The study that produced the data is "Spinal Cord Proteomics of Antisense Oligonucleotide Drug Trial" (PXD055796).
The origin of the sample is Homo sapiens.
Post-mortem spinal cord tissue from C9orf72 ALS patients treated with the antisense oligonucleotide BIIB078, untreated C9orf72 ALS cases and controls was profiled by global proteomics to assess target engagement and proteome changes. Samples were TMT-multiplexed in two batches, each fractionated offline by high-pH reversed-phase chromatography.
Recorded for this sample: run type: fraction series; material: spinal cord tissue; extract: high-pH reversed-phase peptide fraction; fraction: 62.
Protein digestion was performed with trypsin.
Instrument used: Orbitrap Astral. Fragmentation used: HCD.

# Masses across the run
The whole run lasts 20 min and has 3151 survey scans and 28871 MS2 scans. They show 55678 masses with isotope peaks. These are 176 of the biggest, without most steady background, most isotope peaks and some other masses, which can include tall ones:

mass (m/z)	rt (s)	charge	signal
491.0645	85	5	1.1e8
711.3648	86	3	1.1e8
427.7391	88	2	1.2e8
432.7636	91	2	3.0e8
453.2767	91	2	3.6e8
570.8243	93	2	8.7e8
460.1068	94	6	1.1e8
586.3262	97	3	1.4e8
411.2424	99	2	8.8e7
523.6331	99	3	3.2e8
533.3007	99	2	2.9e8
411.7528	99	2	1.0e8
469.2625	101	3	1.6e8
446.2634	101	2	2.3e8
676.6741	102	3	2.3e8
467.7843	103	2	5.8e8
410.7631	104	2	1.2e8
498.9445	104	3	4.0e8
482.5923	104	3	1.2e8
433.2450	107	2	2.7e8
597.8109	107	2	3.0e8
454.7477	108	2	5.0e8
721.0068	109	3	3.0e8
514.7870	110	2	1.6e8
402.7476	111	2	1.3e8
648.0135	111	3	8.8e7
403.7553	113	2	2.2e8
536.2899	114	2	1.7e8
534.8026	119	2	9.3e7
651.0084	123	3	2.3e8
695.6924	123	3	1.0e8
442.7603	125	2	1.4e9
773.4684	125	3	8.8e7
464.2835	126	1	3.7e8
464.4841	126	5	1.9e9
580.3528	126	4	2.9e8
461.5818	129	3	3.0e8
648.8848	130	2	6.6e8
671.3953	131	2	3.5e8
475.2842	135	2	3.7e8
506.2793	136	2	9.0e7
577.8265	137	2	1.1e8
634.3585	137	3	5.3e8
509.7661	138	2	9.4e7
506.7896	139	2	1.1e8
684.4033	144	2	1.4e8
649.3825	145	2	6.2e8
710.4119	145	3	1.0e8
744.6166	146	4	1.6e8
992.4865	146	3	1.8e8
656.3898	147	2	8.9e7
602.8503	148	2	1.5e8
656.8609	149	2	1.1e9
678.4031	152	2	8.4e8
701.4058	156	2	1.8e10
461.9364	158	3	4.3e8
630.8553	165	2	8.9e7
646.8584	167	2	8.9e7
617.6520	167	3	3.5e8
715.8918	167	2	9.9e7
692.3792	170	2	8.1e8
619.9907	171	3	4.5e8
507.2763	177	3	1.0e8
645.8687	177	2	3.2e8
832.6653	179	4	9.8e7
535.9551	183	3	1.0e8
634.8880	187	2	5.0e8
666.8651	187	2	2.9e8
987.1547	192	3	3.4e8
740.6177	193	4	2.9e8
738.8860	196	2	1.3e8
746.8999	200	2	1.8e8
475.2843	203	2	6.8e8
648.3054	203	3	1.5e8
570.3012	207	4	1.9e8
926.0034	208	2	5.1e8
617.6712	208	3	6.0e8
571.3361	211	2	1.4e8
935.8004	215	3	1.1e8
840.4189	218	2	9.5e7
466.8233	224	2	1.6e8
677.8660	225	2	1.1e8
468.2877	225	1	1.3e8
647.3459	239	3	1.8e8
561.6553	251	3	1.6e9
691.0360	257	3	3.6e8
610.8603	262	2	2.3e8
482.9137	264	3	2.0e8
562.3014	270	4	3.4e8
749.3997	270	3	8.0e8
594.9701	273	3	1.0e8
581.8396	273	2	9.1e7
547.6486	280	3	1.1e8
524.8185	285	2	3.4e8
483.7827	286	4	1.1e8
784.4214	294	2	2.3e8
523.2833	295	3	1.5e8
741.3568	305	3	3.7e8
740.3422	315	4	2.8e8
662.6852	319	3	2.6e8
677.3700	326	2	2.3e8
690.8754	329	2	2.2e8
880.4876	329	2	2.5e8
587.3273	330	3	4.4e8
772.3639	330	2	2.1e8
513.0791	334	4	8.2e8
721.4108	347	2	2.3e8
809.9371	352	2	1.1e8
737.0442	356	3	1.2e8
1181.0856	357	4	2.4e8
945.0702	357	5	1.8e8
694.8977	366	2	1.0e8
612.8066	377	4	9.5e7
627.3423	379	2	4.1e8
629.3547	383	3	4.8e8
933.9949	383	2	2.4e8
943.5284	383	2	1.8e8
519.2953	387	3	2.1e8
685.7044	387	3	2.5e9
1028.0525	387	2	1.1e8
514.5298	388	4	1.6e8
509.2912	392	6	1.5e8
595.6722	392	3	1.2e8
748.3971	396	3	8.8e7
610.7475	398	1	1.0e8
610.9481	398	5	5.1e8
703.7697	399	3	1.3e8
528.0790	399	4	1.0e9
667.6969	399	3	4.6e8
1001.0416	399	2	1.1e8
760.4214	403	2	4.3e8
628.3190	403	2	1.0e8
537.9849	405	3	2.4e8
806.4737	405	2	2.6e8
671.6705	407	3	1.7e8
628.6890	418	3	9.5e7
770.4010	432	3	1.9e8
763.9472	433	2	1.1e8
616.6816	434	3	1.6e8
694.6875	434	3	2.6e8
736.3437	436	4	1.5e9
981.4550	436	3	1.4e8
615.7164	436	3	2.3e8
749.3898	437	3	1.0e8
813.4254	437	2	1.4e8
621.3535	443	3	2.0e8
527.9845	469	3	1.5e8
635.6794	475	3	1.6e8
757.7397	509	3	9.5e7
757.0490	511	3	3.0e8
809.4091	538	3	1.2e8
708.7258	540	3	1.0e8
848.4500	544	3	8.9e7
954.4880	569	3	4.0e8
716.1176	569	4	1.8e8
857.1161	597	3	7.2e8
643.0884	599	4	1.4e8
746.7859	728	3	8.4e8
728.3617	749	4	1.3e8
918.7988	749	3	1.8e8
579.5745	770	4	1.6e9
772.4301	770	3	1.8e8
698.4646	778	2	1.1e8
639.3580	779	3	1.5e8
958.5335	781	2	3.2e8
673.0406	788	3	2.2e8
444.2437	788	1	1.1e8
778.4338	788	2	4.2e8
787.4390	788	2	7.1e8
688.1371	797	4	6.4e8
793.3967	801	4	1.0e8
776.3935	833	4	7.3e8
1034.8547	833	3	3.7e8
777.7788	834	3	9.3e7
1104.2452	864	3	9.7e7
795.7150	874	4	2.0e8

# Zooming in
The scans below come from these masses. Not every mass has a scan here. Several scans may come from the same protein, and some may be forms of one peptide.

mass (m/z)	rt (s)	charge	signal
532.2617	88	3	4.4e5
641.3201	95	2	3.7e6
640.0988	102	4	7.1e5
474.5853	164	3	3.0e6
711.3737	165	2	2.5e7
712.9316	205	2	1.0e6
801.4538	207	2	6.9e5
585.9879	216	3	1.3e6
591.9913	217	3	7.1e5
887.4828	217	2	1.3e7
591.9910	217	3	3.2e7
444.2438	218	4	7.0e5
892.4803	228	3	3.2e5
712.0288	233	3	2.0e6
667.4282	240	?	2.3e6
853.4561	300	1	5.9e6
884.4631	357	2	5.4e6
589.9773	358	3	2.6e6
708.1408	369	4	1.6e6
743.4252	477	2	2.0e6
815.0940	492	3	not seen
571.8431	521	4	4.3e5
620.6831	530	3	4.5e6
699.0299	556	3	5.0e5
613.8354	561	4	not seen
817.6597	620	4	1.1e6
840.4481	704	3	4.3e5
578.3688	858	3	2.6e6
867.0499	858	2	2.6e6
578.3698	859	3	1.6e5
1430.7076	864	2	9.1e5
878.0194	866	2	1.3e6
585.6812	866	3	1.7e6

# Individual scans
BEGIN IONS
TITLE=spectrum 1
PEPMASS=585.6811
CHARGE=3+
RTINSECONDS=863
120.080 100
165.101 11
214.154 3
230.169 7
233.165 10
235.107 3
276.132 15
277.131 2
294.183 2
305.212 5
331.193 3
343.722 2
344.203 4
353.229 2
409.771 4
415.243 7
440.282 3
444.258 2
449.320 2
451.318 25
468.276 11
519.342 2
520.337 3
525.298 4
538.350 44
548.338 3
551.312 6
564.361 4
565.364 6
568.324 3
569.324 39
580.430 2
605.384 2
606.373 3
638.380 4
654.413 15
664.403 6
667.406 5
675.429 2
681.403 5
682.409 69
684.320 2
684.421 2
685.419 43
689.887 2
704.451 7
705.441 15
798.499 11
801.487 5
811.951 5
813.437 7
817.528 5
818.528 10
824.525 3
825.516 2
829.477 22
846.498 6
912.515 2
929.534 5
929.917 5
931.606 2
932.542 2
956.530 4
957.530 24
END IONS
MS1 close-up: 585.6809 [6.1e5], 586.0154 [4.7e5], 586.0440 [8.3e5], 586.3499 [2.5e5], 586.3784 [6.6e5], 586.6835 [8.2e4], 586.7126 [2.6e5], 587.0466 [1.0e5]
First choice: [TMTpro]-YTLFQIFSK[TMTpro]
Est. probability: 99%
Protein: von Willebrand factor (VWF, P04275)
Peak identities:
120.080 Imm-F
682.409 b3+
538.350 y2+
685.419 y3+
569.324 b2+
451.318 y1+
957.530 b5+
829.477 b4+
654.413 a3+
276.132 int FQ
468.276 b1+
798.499 y4+
551.312 b2-H2O+
664.403 b3-H2O+
305.212 whole tag
667.406 y3-H2O+
929.534 a5+
235.107 int FS
440.282 a1+
520.337 y2-H2O+
Probable second peptide in the scan: [TMTpro]-TISVILFLNK[TMTpro], 3+, precursor 586.04. Ions: b2+ 519.342, y2+ 565.364, b3+ 606.373, b4+ 705.441, b5+ 818.528, y4+ 825.516, b6+ 931.606

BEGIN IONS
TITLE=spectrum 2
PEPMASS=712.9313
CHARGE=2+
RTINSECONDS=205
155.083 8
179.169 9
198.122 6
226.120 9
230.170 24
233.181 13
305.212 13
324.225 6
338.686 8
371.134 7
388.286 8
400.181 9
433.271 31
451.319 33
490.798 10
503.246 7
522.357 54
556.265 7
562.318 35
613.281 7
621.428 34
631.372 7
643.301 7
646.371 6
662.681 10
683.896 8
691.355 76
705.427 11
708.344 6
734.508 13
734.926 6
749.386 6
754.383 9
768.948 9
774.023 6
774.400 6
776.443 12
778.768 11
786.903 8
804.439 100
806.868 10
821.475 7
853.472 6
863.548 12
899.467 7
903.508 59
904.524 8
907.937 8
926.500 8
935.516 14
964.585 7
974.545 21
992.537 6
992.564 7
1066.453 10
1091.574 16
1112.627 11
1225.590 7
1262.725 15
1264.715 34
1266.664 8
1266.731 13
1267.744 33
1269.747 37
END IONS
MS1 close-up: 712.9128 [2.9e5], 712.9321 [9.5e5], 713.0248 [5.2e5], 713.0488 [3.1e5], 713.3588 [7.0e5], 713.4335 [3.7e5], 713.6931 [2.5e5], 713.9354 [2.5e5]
First choice: [TMTpro]-QEEIVAK[TMTpro]
Est. probability: 99%
Protein: Protein disulfide-isomerase A4 (PDIA4, P13667)
Peak identities:
804.439 b4+
691.355 b3+
903.508 b5+
522.357 y2+
562.318 b2+
621.428 y3+
451.319 y1+
433.271 b1+
974.545 b6+
734.508 y4+
305.212 whole tag
863.548 y5+
776.443 a4+

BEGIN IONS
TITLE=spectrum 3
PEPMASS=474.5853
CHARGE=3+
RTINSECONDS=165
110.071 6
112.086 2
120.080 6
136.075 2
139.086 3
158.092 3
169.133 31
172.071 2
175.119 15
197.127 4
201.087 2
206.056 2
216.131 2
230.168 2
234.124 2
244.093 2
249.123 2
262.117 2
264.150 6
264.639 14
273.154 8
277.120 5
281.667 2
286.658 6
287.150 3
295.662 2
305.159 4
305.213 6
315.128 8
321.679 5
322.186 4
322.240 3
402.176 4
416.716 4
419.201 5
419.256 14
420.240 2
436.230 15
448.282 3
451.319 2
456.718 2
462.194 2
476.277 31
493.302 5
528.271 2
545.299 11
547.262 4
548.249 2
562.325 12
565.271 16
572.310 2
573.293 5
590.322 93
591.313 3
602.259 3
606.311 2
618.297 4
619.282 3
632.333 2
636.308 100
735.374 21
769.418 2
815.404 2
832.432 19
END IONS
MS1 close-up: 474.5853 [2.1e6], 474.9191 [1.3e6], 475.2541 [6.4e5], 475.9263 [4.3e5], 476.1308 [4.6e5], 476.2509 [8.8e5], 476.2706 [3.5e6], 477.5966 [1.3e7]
First choice: [TMTpro]-NGNPVAENFR
Est. probability: 99%
Protein: Prostaglandin reductase 2 (PTGR2, Q8N8N7)
Peak identities:
636.308 y5+
590.322 b3+
169.133 int PV-CO
476.277 b2+
735.374 y6+
832.432 y7+
565.271 y4+
436.230 y3+
175.119 y1+
419.256 b1+
562.325 a3+
315.128 int AEN
120.080 Imm-F
305.213 whole tag
419.201 y3-NH3+
573.293 b3-NH3+
618.297 y5-H2O+
305.159 y2-NH3+
197.127 int PV
322.186 y2+
547.262 y4-H2O+
416.716 y7++
158.092 y1-NH3+
448.282 a2+
619.282 y5-NH3+
262.117 int NF
548.249 y4-NH3+
201.087 int AE
815.404 y7-NH3+
234.124 int NF-CO
172.071 int GN
572.310 b3-H2O+
112.086 Imm-R-NH3
244.093 int EN
462.194 int AENF
769.418 b5-NH3+

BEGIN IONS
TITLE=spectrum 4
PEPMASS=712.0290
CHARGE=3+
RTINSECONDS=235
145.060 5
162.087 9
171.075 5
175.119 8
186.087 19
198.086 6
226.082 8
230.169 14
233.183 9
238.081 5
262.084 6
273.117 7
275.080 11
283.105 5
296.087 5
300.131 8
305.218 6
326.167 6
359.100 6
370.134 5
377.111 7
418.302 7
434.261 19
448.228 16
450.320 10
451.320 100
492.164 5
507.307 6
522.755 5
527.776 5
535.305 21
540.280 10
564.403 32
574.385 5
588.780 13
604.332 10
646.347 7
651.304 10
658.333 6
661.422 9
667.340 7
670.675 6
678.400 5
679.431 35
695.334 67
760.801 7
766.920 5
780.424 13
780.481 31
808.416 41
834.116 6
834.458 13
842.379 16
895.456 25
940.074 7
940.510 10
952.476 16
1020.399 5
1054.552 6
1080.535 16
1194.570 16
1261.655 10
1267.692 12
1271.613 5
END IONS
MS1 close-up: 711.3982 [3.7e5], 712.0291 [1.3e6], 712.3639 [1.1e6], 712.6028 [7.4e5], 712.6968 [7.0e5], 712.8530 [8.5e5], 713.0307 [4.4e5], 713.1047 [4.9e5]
First choice: [TMTpro]-ETC[Carbamidomethyl]LSGQNC[Carbamidomethyl]TDIK[TMTpro]
Est. probability: 99%
Protein: Rho GTPase-activating protein 5 (ARHGAP5, Q13017)
Peak identities:
451.320 y1+
695.334 b3+
808.416 b4+
679.431 y3+
564.403 y2+
780.481 y4+
895.456 b5+
535.305 b2+
434.261 b1+
186.087 int GQ
1080.535 b7+
1194.570 b8+
952.476 b6+
780.424 a4+
275.080 int NC[Carbamidomethyl]
940.510 y5+
661.422 y3-H2O+
300.131 int GQN
667.340 a3+
377.111 int C[Carbamidomethyl]TD
273.117 int SGQ
262.084 int TC[Carbamidomethyl]
507.307 a2+
359.100 int C[Carbamidomethyl]TD-H2O
1054.552 y6+
145.060 int SG
527.776 y6++

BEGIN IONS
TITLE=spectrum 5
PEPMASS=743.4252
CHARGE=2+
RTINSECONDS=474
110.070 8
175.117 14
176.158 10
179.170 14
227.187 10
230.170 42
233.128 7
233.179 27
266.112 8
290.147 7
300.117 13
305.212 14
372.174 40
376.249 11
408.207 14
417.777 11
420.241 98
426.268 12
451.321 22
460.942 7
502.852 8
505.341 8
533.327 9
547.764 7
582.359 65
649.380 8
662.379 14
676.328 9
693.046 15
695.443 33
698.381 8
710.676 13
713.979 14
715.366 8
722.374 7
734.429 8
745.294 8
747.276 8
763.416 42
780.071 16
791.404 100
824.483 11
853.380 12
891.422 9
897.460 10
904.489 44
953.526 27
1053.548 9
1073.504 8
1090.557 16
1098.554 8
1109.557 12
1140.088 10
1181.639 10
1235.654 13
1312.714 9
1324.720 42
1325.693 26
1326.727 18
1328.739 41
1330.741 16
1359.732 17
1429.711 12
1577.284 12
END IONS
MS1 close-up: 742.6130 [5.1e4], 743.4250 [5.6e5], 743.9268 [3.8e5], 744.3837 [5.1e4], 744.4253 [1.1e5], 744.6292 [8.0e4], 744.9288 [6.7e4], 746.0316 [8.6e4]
First choice: [TMTpro]-DIEEIMK[TMTpro]
Est. probability: 80%
Peak identities:
791.404 b4+
420.241 b1+
582.359 y2+
904.489 b5+
763.416 a4+
372.174 int IEE
695.443 y3+
953.526 y5+
451.321 y1+
305.212 whole tag
662.379 b3+
824.483 y4+
533.327 b2+
734.429 precursor-H2O++

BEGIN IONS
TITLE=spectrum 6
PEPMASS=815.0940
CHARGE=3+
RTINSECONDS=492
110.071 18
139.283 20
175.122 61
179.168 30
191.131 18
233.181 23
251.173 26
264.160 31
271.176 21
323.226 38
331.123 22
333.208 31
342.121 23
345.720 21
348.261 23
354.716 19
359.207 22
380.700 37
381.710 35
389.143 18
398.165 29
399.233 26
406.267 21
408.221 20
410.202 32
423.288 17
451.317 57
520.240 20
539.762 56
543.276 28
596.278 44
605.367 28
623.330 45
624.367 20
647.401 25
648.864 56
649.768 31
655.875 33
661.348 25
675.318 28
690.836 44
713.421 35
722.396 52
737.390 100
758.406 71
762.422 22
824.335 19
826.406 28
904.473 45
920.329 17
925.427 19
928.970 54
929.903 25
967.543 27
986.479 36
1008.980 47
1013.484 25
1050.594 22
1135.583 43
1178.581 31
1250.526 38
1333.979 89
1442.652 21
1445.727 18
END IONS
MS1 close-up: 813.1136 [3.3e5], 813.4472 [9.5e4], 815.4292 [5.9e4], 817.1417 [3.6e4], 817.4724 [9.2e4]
First choice: [TMTpro]-WRN[Deamidated]GETVPIDEQFDK[TMTpro]
Est. probability: 98%
Protein: Kinesin-1 heavy chain (KIF5B, P33176)
Peak identities:
737.390 b10++
451.317 y1+
623.330 b8++
713.421 y3+
381.710 b3++
543.276 y6++
647.401 b2+
762.422 b3+

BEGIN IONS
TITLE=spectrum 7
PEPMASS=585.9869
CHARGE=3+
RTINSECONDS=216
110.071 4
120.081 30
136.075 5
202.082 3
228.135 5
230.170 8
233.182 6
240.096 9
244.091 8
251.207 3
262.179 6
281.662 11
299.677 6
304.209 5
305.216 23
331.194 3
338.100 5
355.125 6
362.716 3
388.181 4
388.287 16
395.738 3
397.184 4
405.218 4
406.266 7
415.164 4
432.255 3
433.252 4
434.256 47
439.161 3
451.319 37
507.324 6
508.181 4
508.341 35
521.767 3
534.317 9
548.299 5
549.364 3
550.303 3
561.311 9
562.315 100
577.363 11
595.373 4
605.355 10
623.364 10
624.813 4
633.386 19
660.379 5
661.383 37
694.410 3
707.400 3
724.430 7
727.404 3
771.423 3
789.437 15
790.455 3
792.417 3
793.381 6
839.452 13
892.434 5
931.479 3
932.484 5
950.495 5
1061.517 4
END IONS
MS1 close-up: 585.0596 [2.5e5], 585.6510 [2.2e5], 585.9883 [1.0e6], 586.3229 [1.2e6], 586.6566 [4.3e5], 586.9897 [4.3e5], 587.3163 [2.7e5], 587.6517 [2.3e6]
First choice: [TMTpro]-EQVQQDFS[Dehydrated]GK[TMTpro]
Est. probability: 60%
Other contenders: [TMTpro]-EQVQQD[Dehydrated]FSGK[TMTpro] (confidence 15%)
Too few site-determining ions to place the modification firmly.
Protein: Ankyrin-2 (ANK2, Q01484), if the peptide is right
Peak identities under the best match:
562.315 b2+
434.256 b1+
451.319 y1+
661.383 b3+
508.341 y2+
120.081 Imm-F
305.216 whole tag
633.386 a3+
789.437 b4+
839.452 y5+
577.363 y3+
534.317 a2+
244.091 int QD
406.266 a1+
724.430 y4+
950.495 y6-NH3+
228.135 int QV
771.423 b4-H2O+
707.400 y4-NH3+
362.716 y4++

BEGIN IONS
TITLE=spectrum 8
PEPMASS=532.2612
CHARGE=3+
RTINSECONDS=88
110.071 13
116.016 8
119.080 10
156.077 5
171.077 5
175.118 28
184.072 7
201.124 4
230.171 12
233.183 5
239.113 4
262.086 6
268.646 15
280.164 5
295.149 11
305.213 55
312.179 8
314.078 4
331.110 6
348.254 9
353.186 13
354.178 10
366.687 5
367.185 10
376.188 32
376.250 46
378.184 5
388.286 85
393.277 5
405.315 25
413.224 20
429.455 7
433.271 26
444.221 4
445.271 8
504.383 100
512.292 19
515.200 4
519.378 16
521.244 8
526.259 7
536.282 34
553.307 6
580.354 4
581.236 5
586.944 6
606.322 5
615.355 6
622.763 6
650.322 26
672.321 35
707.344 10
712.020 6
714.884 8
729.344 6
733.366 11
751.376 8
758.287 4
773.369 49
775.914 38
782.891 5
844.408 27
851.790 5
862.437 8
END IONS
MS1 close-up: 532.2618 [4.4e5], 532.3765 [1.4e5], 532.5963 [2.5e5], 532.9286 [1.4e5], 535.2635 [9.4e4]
First choice: [TMTpro]-AC[Carbamidomethyl]NTATC[Carbamidomethyl]VTHR
Est. probability: 99%
Protein: Calcitonin gene-related peptide 2 (CALCB, P10092)
Peak identities:
305.213 whole tag
773.369 y6+
376.250 b1+
672.321 y5+
536.282 b2+
175.118 y1+
844.408 y7+
650.322 b3+
413.224 y3+
512.292 y4+
110.071 Imm-H
733.366 b4-H2O+
295.149 y2-NH3+
348.254 a1+
312.179 y2+
521.244 y9-H2O++
751.376 b4+
526.259 precursor-H2O+++
378.184 y6-H2O++

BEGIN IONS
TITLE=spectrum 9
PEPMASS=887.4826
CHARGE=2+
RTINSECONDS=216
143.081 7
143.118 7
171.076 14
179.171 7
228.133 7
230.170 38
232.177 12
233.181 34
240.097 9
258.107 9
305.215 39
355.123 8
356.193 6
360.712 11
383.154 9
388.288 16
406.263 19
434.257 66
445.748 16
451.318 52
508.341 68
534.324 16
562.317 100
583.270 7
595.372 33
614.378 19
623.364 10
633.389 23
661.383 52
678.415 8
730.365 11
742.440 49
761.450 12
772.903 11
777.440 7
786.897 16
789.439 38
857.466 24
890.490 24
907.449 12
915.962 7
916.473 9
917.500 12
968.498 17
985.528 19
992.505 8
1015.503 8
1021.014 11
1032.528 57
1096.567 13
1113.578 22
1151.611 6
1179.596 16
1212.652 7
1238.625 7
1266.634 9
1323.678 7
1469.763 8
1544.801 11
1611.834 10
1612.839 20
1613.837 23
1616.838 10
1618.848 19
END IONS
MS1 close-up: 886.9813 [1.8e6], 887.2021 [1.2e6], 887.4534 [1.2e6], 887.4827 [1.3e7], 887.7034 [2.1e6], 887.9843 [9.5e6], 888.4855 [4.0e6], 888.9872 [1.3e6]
First choice: [TMTpro]-EQVQQDFSGK[TMTpro]
Est. probability: 99%
Protein: Ankyrin-2 (ANK2, Q01484)
Peak identities:
562.317 b2+
508.341 y2+
434.257 b1+
1032.528 b6+
661.383 b3+
451.318 y1+
742.440 y4+
305.215 whole tag
789.439 b4+
595.372 y3+
857.466 y5+
633.389 a3+
1113.578 y7+
406.263 a1+
985.528 y6+
968.498 y6-NH3+
1179.596 b7+
534.324 a2+
1096.567 y7-NH3+
917.500 b5+
761.450 a4+
1266.634 b8+
1015.503 b6-NH3+
1323.678 y9-NH3+
228.133 int QV
1238.625 a8+
1212.652 y8+
356.193 int QVQ

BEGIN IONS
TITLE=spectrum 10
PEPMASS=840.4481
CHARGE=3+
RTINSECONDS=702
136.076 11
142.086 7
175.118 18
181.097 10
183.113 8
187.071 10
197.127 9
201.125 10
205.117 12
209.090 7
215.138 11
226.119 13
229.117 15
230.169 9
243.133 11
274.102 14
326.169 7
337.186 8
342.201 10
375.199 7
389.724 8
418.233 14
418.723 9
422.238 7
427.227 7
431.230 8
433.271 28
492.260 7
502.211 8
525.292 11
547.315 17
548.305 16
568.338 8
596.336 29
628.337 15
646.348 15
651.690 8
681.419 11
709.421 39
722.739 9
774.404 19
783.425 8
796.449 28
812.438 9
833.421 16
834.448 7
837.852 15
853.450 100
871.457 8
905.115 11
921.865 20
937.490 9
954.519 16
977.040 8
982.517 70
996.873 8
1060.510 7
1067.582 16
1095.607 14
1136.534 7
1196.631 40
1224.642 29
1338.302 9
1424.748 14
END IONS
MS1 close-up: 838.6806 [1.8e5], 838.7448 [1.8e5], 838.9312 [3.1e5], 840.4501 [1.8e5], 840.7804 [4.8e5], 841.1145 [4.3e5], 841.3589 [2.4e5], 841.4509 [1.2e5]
First choice: [TMTpro]-QYLSGELEVELTPQGT[Dehydrated]LAER
Est. probability: 50%
Other contenders: [TMTpro]-QYLSGELEVELT[Dehydrated]PQGTLAER (confidence 10%)
Too few site-determining ions to place the modification firmly.
Protein: Succinyl-CoA:3-ketoacid coenzyme A transferase 1, mitochondrial (OXCT1, P55809), if the peptide is right
Peak identities under the best match:
853.450 y8+
982.517 b6+
1196.631 y11+
709.421 b3+
1224.642 b8+
596.336 b2+
433.271 b1+
796.449 b4+
175.118 y1+
954.519 a6+
1067.582 y10+
229.117 int EV
628.337 y6+
1424.748 y13+
1095.607 b7+
274.102 int SGE
226.119 int PQ
243.133 int EL
681.419 a3+
525.292 y10-H2O++
136.076 Imm-Y
215.138 int LT
187.071 int GE
342.201 int LEV
201.125 int LS
197.127 int T[Dehydrated]L
418.723 y8-NH3++
183.113 int LS-H2O
568.338 a2+
834.448 precursor-H2O+++
375.199 y3+
427.227 y8++

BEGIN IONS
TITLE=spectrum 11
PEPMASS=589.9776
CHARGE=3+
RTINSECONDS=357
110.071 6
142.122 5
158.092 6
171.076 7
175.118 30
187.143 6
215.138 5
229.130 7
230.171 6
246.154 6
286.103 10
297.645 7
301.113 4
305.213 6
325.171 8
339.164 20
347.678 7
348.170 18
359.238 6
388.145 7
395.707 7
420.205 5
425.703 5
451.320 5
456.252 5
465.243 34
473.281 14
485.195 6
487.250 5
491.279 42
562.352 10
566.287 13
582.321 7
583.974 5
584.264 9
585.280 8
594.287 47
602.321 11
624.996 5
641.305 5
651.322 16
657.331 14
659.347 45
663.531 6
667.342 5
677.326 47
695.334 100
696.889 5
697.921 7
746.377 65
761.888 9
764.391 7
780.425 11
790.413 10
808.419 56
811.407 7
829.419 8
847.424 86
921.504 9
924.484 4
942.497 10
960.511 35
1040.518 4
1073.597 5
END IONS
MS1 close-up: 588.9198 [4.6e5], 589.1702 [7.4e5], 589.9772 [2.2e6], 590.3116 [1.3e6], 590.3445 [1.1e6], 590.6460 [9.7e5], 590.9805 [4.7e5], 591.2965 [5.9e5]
First choice: [TMTpro]-C[Carbamidomethyl]ETILTSGENLAR
Est. probability: 99%
Protein: Glutathione S-transferase LANCL1 (LANCL1, O43813)
Peak identities:
695.334 b3+
847.424 y8+
746.377 y7+
808.419 b4+
594.287 b2+
677.326 b3-H2O+
659.347 y6+
960.511 y9+
465.243 b1+
175.118 y1+
473.281 y4+
566.287 a2+
602.321 y5+
780.425 a4+
790.413 b4-H2O+
942.497 y9-H2O+
921.504 b5+
829.419 y8-H2O+
388.145 int SGEN
229.130 y2-NH3+
305.213 whole tag
187.143 int TI-CO
359.238 y3+
246.154 y2+
158.092 y1-NH3+
1073.597 y10+
583.974 precursor-H2O+++
215.138 int TI
667.342 a3+
456.252 y4-NH3+
301.113 int GEN

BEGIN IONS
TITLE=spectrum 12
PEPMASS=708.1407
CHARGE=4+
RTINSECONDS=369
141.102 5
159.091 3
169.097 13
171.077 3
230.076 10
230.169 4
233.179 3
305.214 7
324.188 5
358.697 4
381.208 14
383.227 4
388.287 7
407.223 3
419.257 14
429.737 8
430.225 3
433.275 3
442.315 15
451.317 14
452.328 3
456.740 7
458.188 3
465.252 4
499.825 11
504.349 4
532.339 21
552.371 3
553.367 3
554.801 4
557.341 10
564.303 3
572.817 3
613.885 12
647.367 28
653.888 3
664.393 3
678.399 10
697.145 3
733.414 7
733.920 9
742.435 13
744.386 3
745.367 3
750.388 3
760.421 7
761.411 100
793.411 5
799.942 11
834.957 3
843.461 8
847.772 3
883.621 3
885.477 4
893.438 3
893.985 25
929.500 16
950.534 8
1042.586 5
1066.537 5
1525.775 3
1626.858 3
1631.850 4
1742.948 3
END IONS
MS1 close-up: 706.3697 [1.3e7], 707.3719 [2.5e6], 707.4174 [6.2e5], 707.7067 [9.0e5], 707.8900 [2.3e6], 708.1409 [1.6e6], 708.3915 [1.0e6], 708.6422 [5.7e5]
First choice: [TMTpro]-GGIDNPAITSDQELDDK[TMTpro]K[TMTpro] via the M+1 peak
Est. probability: 99%
Protein: Rho GTPase-activating protein 5 (ARHGAP5, Q13017)
Peak identities:
761.411 b5+
647.367 b4+
893.985 y10++
532.339 b3+
929.500 b7+
442.315 y2++
451.317 y1+
419.257 b2+
169.097 int PA
742.435 y7++
613.885 y5++
499.825 y3++
799.942 y8++
557.341 y4++
230.076 int DN
678.399 y6++
733.920 y7-NH3++
950.534 y11++
843.461 y9++
305.214 whole tag
733.414 a5+
141.102 int PA-CO
1042.586 b8+
383.227 int PAIT
885.477 y10-NH3++
504.349 a3+
883.621 y2+
834.957 y9-NH3++
744.386 b5-NH3+

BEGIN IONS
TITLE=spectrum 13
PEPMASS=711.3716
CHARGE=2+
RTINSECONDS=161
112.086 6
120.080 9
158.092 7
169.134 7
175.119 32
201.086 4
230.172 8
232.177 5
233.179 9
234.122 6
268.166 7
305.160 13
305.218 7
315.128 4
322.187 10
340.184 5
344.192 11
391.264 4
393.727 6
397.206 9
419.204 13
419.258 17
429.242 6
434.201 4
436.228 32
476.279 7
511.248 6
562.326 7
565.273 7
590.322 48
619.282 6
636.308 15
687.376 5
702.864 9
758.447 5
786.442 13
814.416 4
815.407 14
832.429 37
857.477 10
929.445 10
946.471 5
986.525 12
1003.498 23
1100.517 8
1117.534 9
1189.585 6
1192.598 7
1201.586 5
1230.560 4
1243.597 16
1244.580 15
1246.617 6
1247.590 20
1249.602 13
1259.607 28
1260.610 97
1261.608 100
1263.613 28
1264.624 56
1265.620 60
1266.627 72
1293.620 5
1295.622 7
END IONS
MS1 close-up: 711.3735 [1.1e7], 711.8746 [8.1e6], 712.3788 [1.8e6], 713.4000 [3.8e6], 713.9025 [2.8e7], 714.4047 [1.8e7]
Same neutral mass as scan 3, at another charge and at about the same time. The peaks in common include that scan's b2+, b3+, y1+, y2+, y3+, y4+, y5+ and y7+.
First choice: [TMTpro]-NGNPVAENFR
Est. probability: 99%
Protein: Prostaglandin reductase 2 (PTGR2, Q8N8N7)
Peak identities:
590.322 b3+
832.429 y7+
175.119 y1+
436.228 y3+
1003.498 y9+
419.258 b1+
636.308 y5+
815.407 y7-NH3+
419.204 y3-NH3+
786.442 b5+
305.160 y2-NH3+
986.525 b7+
322.187 y2+
857.477 b6+
929.445 y8-NH3+
702.864 precursor-NH3++
120.080 Imm-F
397.206 int PVAE
158.092 y1-NH3+
565.273 y4+
268.166 int PVA
476.279 b2+
562.326 a3+
511.248 int PVAEN
112.086 Imm-R-NH3
619.282 y5-NH3+
758.447 a5+
946.471 y8+
687.376 b4+
814.416 y7-H2O+
391.264 a1+
315.128 int AEN

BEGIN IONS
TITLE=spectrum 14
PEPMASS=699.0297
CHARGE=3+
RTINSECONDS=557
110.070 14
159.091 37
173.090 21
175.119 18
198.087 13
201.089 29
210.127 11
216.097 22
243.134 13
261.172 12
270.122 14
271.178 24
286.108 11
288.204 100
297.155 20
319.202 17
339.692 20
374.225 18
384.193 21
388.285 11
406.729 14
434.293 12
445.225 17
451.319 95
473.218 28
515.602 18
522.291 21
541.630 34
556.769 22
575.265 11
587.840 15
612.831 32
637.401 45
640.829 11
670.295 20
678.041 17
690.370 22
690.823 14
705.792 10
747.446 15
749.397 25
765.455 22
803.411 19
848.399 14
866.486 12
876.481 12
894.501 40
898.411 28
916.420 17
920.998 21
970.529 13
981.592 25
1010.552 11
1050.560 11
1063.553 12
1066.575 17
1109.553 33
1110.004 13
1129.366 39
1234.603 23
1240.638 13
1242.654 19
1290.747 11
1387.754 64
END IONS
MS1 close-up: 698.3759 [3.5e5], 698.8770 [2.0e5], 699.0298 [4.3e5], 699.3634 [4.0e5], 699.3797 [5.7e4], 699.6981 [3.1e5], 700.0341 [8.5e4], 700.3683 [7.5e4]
First choice: NTVC[Carbamidomethyl]VNVELTAEQWK[TMTpro]
Est. probability: 99%
Protein: Kinesin-1 heavy chain (KIF5B, P33176)
Peak identities:
451.319 y1+
637.401 y2+
894.501 y4+
159.091 Imm-W
898.411 b8-H2O+
473.218 int VC[Carbamidomethyl]VN
765.455 y3+
216.097 b2+
670.295 b6-H2O+
297.155 b3-H2O+
319.202 y2++
1066.575 y6+
916.420 b8+
747.446 y3-H2O+
198.087 b2-H2O+
434.293 y1-NH3+
876.481 y4-H2O+

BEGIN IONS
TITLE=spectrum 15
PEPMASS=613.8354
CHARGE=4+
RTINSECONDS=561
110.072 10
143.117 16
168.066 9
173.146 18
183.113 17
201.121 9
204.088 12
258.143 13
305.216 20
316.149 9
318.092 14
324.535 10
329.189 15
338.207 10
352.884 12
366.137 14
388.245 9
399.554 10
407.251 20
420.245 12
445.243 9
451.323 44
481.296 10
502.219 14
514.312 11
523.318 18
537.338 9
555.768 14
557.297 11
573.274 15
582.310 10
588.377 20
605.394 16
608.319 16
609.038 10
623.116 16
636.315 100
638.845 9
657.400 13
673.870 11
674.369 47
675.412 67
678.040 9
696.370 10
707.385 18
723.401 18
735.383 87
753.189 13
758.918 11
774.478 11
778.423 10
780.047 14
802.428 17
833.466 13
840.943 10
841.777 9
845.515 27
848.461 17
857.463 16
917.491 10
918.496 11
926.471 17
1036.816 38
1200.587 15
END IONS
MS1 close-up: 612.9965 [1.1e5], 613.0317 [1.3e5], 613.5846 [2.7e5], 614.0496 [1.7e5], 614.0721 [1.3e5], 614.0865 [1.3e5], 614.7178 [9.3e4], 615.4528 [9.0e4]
First choice: [TMTpro]-DSEVLSAVADDSLAVSHK[TMTpro] via the M+1 peak
Est. probability: 99%
Protein: Ankyrin-2 (ANK2, Q01484)
Peak identities:
636.315 b3+
735.383 b4+
675.412 y3+
674.369 y10++ 13C
451.323 y1+
845.515 y5+
588.377 y2+
305.216 whole tag
707.385 a4+
723.401 y11++
523.318 y7++
802.428 y13++
183.113 int LS-H2O
848.461 b5+
608.319 a3+
318.092 int DDS
258.143 int SAV
657.400 y3-H2O+
420.245 b1+
673.870 y10++
758.918 y12++
774.478 y4+
918.496 b6-H2O+ 13C
514.312 y7-H2O++
338.207 y3++
917.491 b6-H2O+
110.072 Imm-H
316.149 int SEV
678.040 y17+++
201.121 int LS

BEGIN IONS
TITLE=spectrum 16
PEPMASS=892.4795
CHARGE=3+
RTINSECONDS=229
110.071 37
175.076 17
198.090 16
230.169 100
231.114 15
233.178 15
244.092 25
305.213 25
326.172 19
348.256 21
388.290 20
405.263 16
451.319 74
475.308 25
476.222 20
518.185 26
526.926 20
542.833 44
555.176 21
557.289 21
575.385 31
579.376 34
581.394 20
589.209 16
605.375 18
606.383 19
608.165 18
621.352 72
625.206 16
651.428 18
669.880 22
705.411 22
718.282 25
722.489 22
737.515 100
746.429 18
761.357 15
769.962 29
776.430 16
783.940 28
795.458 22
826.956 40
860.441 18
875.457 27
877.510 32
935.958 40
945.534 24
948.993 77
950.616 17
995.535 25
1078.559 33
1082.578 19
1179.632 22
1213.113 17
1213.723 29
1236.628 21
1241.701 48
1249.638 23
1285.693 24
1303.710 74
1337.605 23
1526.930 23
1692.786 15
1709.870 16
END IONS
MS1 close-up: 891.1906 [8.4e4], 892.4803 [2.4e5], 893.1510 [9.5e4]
First choice: [TMTpro]-K[TMTpro]PDYEPVENTDEAQK[TMTpro]
Est. probability: 99%
Protein: ADP-ribosylation factor GTPase-activating protein 3 (ARFGAP3, Q9NP61)
Peak identities:
737.515 b1+
948.993 b11++
451.319 y1+
621.352 b5++
1241.701 b5+
579.376 y2+
783.940 b8++
995.535 y6+
305.213 whole tag
475.308 b3++
669.880 b6++
326.172 int EPV

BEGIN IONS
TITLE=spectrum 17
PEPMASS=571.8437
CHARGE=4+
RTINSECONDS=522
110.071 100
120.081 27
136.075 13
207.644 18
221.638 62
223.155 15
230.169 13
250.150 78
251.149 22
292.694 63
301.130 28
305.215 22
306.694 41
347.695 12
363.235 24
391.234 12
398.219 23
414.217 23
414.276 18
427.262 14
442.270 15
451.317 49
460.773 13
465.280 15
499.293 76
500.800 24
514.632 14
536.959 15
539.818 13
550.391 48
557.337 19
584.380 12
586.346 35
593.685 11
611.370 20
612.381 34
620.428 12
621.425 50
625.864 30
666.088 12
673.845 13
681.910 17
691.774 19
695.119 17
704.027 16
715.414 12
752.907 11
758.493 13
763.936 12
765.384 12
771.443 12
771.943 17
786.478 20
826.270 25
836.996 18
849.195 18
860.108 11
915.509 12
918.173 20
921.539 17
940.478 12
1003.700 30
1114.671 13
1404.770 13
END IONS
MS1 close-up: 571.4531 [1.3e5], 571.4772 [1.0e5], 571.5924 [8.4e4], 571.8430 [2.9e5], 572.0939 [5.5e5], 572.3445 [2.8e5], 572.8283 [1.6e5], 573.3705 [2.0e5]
First choice: [TMTpro]-HGILQFLHIYHAVK[TMTpro]
Est. probability: 99%
Protein: Glutamate--cysteine ligase catalytic subunit (GCLC, P48506)
Peak identities:
110.071 Imm-H
250.150 b2++
499.293 b2+
221.638 b1++
621.425 y3+
451.317 y1+
550.391 y2+
306.694 b3++
586.346 y7++
612.381 b3+
625.864 b8++
301.130 int YH
120.081 Imm-F
363.235 b4++
500.800 b6++
398.219 int FLH
305.215 whole tag
251.149 int LH
557.337 b7++
836.996 y11++
414.276 a1+
771.943 y10-NH3++
921.539 y5+
223.155 int LH-CO
442.270 b1+
427.262 b5++
758.493 y4+
136.075 Imm-Y
391.234 y7+++
584.380 a3+
763.936 b10++

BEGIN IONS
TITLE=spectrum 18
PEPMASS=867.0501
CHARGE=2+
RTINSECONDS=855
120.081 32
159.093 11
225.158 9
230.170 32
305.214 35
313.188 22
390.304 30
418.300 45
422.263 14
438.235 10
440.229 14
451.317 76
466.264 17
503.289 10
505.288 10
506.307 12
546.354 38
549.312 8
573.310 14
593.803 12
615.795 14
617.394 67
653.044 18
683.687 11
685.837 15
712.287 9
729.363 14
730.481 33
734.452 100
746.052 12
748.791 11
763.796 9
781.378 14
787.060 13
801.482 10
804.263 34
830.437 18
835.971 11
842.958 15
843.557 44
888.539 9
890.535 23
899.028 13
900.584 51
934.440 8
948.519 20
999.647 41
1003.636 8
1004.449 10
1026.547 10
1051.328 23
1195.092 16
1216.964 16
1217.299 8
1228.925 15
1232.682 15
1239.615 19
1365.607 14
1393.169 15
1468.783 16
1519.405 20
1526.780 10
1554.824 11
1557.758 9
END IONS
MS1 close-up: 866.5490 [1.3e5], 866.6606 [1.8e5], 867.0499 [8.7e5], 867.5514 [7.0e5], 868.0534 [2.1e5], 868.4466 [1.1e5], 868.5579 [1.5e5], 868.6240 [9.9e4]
First choice: [TMTpro]-LQAILGVPWK[TMTpro]
Est. probability: 99%
Protein: Angiotensinogen (AGT, P01019)
Peak identities:
734.452 y3+
451.317 y1+
617.394 b3+
900.584 b6+
418.300 b1+
843.557 b5+
999.647 b7+
546.354 b2+
305.214 whole tag
730.481 b4+
390.304 a1+
890.535 y5+
313.188 int QAI
440.229 int GVPW
159.093 Imm-W
1003.636 y6+

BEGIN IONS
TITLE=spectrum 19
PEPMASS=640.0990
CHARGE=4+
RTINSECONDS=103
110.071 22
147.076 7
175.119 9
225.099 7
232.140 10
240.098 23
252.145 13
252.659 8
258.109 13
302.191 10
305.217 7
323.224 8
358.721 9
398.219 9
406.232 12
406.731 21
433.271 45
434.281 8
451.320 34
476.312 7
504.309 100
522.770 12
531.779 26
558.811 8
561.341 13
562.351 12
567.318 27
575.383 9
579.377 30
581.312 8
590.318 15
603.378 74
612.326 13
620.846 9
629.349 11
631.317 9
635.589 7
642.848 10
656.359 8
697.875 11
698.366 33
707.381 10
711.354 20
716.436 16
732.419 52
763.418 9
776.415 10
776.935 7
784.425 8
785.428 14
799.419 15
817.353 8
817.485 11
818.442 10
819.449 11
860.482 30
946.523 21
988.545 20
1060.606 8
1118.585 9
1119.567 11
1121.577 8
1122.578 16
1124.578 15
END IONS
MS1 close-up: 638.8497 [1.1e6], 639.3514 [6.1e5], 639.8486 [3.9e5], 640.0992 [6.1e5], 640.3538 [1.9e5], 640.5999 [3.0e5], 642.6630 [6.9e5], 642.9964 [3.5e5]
First choice: [TMTpro]-QAVEQQIQ[Deamidated]SHRETHQK[TMTpro] via the M+1 peak
Est. probability: 60%
Other contenders: [TMTpro]-QAVEQQ[Deamidated]IQSHRETHQK[TMTpro] via the M+1 peak (confidence 20%); [TMTpro]-QAVEQQIQSHRETHQK[TMTpro] via the M+2 peak (confidence 5%)
Deamidation and a 13C precursor both add about 1 Da.
Protein: Kinesin-1 heavy chain (KIF5B, P33176)
Peak identities under the best match:
504.309 b2+
603.378 b3+
732.419 b4+
433.271 b1+
451.320 y1+
579.377 y2+
860.482 b5+
531.779 y15++++
240.098 int EQ-H2O
110.071 Imm-H
946.523 y5+
988.545 b6+
716.436 y3+
258.109 int EQ
562.351 y2-NH3+
817.485 y4+
776.415 y10-NH3++
575.383 a3+
358.721 y3++
476.312 a2+
635.589 precursor-NH3++++
225.099 int SH

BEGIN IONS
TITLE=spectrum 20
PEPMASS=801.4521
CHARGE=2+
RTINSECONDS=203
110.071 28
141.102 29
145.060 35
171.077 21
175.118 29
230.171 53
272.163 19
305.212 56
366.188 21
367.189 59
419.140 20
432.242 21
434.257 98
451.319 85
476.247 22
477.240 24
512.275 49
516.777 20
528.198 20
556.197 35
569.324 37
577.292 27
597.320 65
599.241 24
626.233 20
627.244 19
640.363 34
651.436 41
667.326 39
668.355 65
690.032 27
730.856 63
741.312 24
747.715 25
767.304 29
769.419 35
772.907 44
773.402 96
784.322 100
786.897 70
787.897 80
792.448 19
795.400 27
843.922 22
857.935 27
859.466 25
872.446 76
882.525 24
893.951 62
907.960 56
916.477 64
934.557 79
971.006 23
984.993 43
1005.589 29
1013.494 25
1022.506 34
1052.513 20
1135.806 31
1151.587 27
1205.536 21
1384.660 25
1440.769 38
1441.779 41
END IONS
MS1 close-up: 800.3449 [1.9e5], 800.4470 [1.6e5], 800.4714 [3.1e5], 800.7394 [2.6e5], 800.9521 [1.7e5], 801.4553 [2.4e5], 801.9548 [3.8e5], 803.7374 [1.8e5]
First choice: [TMTpro]-EYAPGETVK[TMTpro]
Est. probability: 99%
Protein: von Willebrand factor (VWF, P04275)
Peak identities:
434.257 b1+
451.319 y1+
934.557 y6+
668.355 b3+
597.320 b2+
305.212 whole tag
651.436 y3+
569.324 a2+
640.363 a3+
1005.589 y7+
1151.587 b8+
1052.513 b7+
792.448 precursor-H2O++

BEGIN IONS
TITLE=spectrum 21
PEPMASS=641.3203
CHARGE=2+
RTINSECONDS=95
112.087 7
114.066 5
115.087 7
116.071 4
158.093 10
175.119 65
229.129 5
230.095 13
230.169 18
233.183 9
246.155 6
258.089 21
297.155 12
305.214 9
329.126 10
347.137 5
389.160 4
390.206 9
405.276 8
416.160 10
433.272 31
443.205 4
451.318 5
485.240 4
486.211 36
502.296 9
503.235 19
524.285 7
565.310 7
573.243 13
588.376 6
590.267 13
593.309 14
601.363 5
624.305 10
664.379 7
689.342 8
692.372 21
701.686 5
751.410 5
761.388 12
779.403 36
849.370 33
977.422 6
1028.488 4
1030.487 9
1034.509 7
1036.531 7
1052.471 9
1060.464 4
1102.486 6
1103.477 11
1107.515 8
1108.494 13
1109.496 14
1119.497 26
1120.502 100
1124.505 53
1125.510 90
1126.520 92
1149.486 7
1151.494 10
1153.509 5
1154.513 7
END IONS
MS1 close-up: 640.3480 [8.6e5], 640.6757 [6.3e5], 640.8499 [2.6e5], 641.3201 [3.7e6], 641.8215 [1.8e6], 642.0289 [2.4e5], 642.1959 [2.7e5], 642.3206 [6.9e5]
First choice: [TMTpro]-QC[Carbamidomethyl]VSPC[Carbamidomethyl]AR
Est. probability: 99%
Protein: von Willebrand factor (VWF, P04275)
Peak identities:
175.119 y1+
486.211 y4-NH3+
779.403 b4+
849.370 y7+
433.272 b1+
692.372 b3+
503.235 y4+
593.309 b2+
590.267 y5+
573.243 y5-NH3+
761.388 b4-H2O+
329.126 int PC[Carbamidomethyl]A
158.093 y1-NH3+
416.160 int SPC[Carbamidomethyl]A
305.214 whole tag
1107.515 b7+
405.276 a1+
689.342 y6+
565.310 a2+
112.087 Imm-R-NH3
664.379 a3+
246.155 y2+
229.129 y2-NH3+
347.137 int C[Carbamidomethyl]VS
751.410 a4+
389.160 y3-NH3+

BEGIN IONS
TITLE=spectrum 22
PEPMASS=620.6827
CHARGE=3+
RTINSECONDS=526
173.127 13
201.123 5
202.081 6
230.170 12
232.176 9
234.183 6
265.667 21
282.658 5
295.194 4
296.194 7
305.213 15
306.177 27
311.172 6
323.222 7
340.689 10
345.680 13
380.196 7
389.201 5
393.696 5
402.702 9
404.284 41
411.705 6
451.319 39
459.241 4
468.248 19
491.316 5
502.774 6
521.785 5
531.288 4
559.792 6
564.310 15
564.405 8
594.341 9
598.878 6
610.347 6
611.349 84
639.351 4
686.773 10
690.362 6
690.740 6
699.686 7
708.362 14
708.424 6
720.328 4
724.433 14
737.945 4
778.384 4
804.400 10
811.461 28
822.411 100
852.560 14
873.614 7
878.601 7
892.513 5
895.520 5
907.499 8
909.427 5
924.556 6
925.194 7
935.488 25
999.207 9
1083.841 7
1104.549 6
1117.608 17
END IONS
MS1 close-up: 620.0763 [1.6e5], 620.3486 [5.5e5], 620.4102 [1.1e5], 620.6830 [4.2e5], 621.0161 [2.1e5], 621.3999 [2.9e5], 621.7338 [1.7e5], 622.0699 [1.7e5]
First choice: none found

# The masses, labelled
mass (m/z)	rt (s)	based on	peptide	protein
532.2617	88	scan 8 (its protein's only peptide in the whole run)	[TMTpro]-AC[Carbamidomethyl]NTATC[Carbamidomethyl]VTHR	CALCB (rests on one peptide)
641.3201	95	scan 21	[TMTpro]-QC[Carbamidomethyl]VSPC[Carbamidomethyl]AR	VWF
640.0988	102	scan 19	[TMTpro]-QAVEQQIQ[Deamidated]SHRETHQK[TMTpro] via the M+1 peak (uncertain)	KIF5B
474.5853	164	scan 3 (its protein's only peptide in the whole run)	[TMTpro]-NGNPVAENFR	PTGR2 (rests on one peptide)
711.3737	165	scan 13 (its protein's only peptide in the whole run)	[TMTpro]-NGNPVAENFR	PTGR2 (rests on one peptide)
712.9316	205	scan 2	[TMTpro]-QEEIVAK[TMTpro]	PDIA4
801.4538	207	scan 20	[TMTpro]-EYAPGETVK[TMTpro]	VWF
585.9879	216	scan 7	[TMTpro]-EQVQQDFS[Dehydrated]GK[TMTpro] (uncertain)	ANK2, if the peptide is right
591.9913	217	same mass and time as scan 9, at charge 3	[TMTpro]-EQVQQDFSGK[TMTpro]	ANK2
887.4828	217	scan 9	[TMTpro]-EQVQQDFSGK[TMTpro]	ANK2
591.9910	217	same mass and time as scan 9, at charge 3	[TMTpro]-EQVQQDFSGK[TMTpro]	ANK2
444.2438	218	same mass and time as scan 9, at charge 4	[TMTpro]-EQVQQDFSGK[TMTpro]	ANK2
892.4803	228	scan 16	[TMTpro]-K[TMTpro]PDYEPVENTDEAQK[TMTpro]	ARFGAP3
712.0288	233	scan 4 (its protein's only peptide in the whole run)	[TMTpro]-ETC[Carbamidomethyl]LSGQNC[Carbamidomethyl]TDIK[TMTpro]	ARHGAP5 (rests on one peptide)
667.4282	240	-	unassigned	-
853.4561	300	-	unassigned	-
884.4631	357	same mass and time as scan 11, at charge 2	[TMTpro]-C[Carbamidomethyl]ETILTSGENLAR	LANCL1
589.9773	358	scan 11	[TMTpro]-C[Carbamidomethyl]ETILTSGENLAR	LANCL1
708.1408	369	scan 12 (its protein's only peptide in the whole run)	[TMTpro]-GGIDNPAITSDQELDDK[TMTpro]K[TMTpro] via the M+1 peak	ARHGAP5 (rests on one peptide)
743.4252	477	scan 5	[TMTpro]-DIEEIMK[TMTpro] (uncertain)	-
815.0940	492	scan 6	[TMTpro]-WRN[Deamidated]GETVPIDEQFDK[TMTpro]	KIF5B
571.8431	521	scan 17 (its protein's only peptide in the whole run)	[TMTpro]-HGILQFLHIYHAVK[TMTpro]	GCLC (rests on one peptide)
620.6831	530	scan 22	unassigned	-
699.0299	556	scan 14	NTVC[Carbamidomethyl]VNVELTAEQWK[TMTpro]	KIF5B
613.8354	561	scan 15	[TMTpro]-DSEVLSAVADDSLAVSHK[TMTpro] via the M+1 peak	ANK2
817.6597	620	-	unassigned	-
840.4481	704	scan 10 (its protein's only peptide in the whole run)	[TMTpro]-QYLSGELEVELTPQGT[Dehydrated]LAER (uncertain)	OXCT1, if the peptide is right (rests on one peptide)
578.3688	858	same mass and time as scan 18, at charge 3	[TMTpro]-LQAILGVPWK[TMTpro]	AGT
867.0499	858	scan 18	[TMTpro]-LQAILGVPWK[TMTpro]	AGT
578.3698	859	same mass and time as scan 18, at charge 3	[TMTpro]-LQAILGVPWK[TMTpro]	AGT
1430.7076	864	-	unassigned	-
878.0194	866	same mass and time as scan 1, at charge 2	[TMTpro]-YTLFQIFSK[TMTpro]	VWF
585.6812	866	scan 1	[TMTpro]-YTLFQIFSK[TMTpro]	VWF

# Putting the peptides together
- Scans 1, 20 and 21: 3 peptides of von Willebrand factor (VWF, P04275). These scans cover residues 303-310, 835-843 and 1363-1371 of its 2813 residues.
- Scans 4 and 12: 2 peptides of Rho GTPase-activating protein 5 (ARHGAP5, Q13017). These scans cover residues 555-567 and 1209-1226 of its 1502 residues.
- Scans 6, 14 and 19: 3 peptides of Kinesin-1 heavy chain (KIF5B, P33176). These scans cover residues 327-341, 368-382 and 699-714 of its 963 residues.
- Scans 9 and 15: 2 peptides of Ankyrin-2 (ANK2, Q01484). These scans cover residues 2417-2434 and 3747-3756 of its 3957 residues. Scan 7 may belong here too.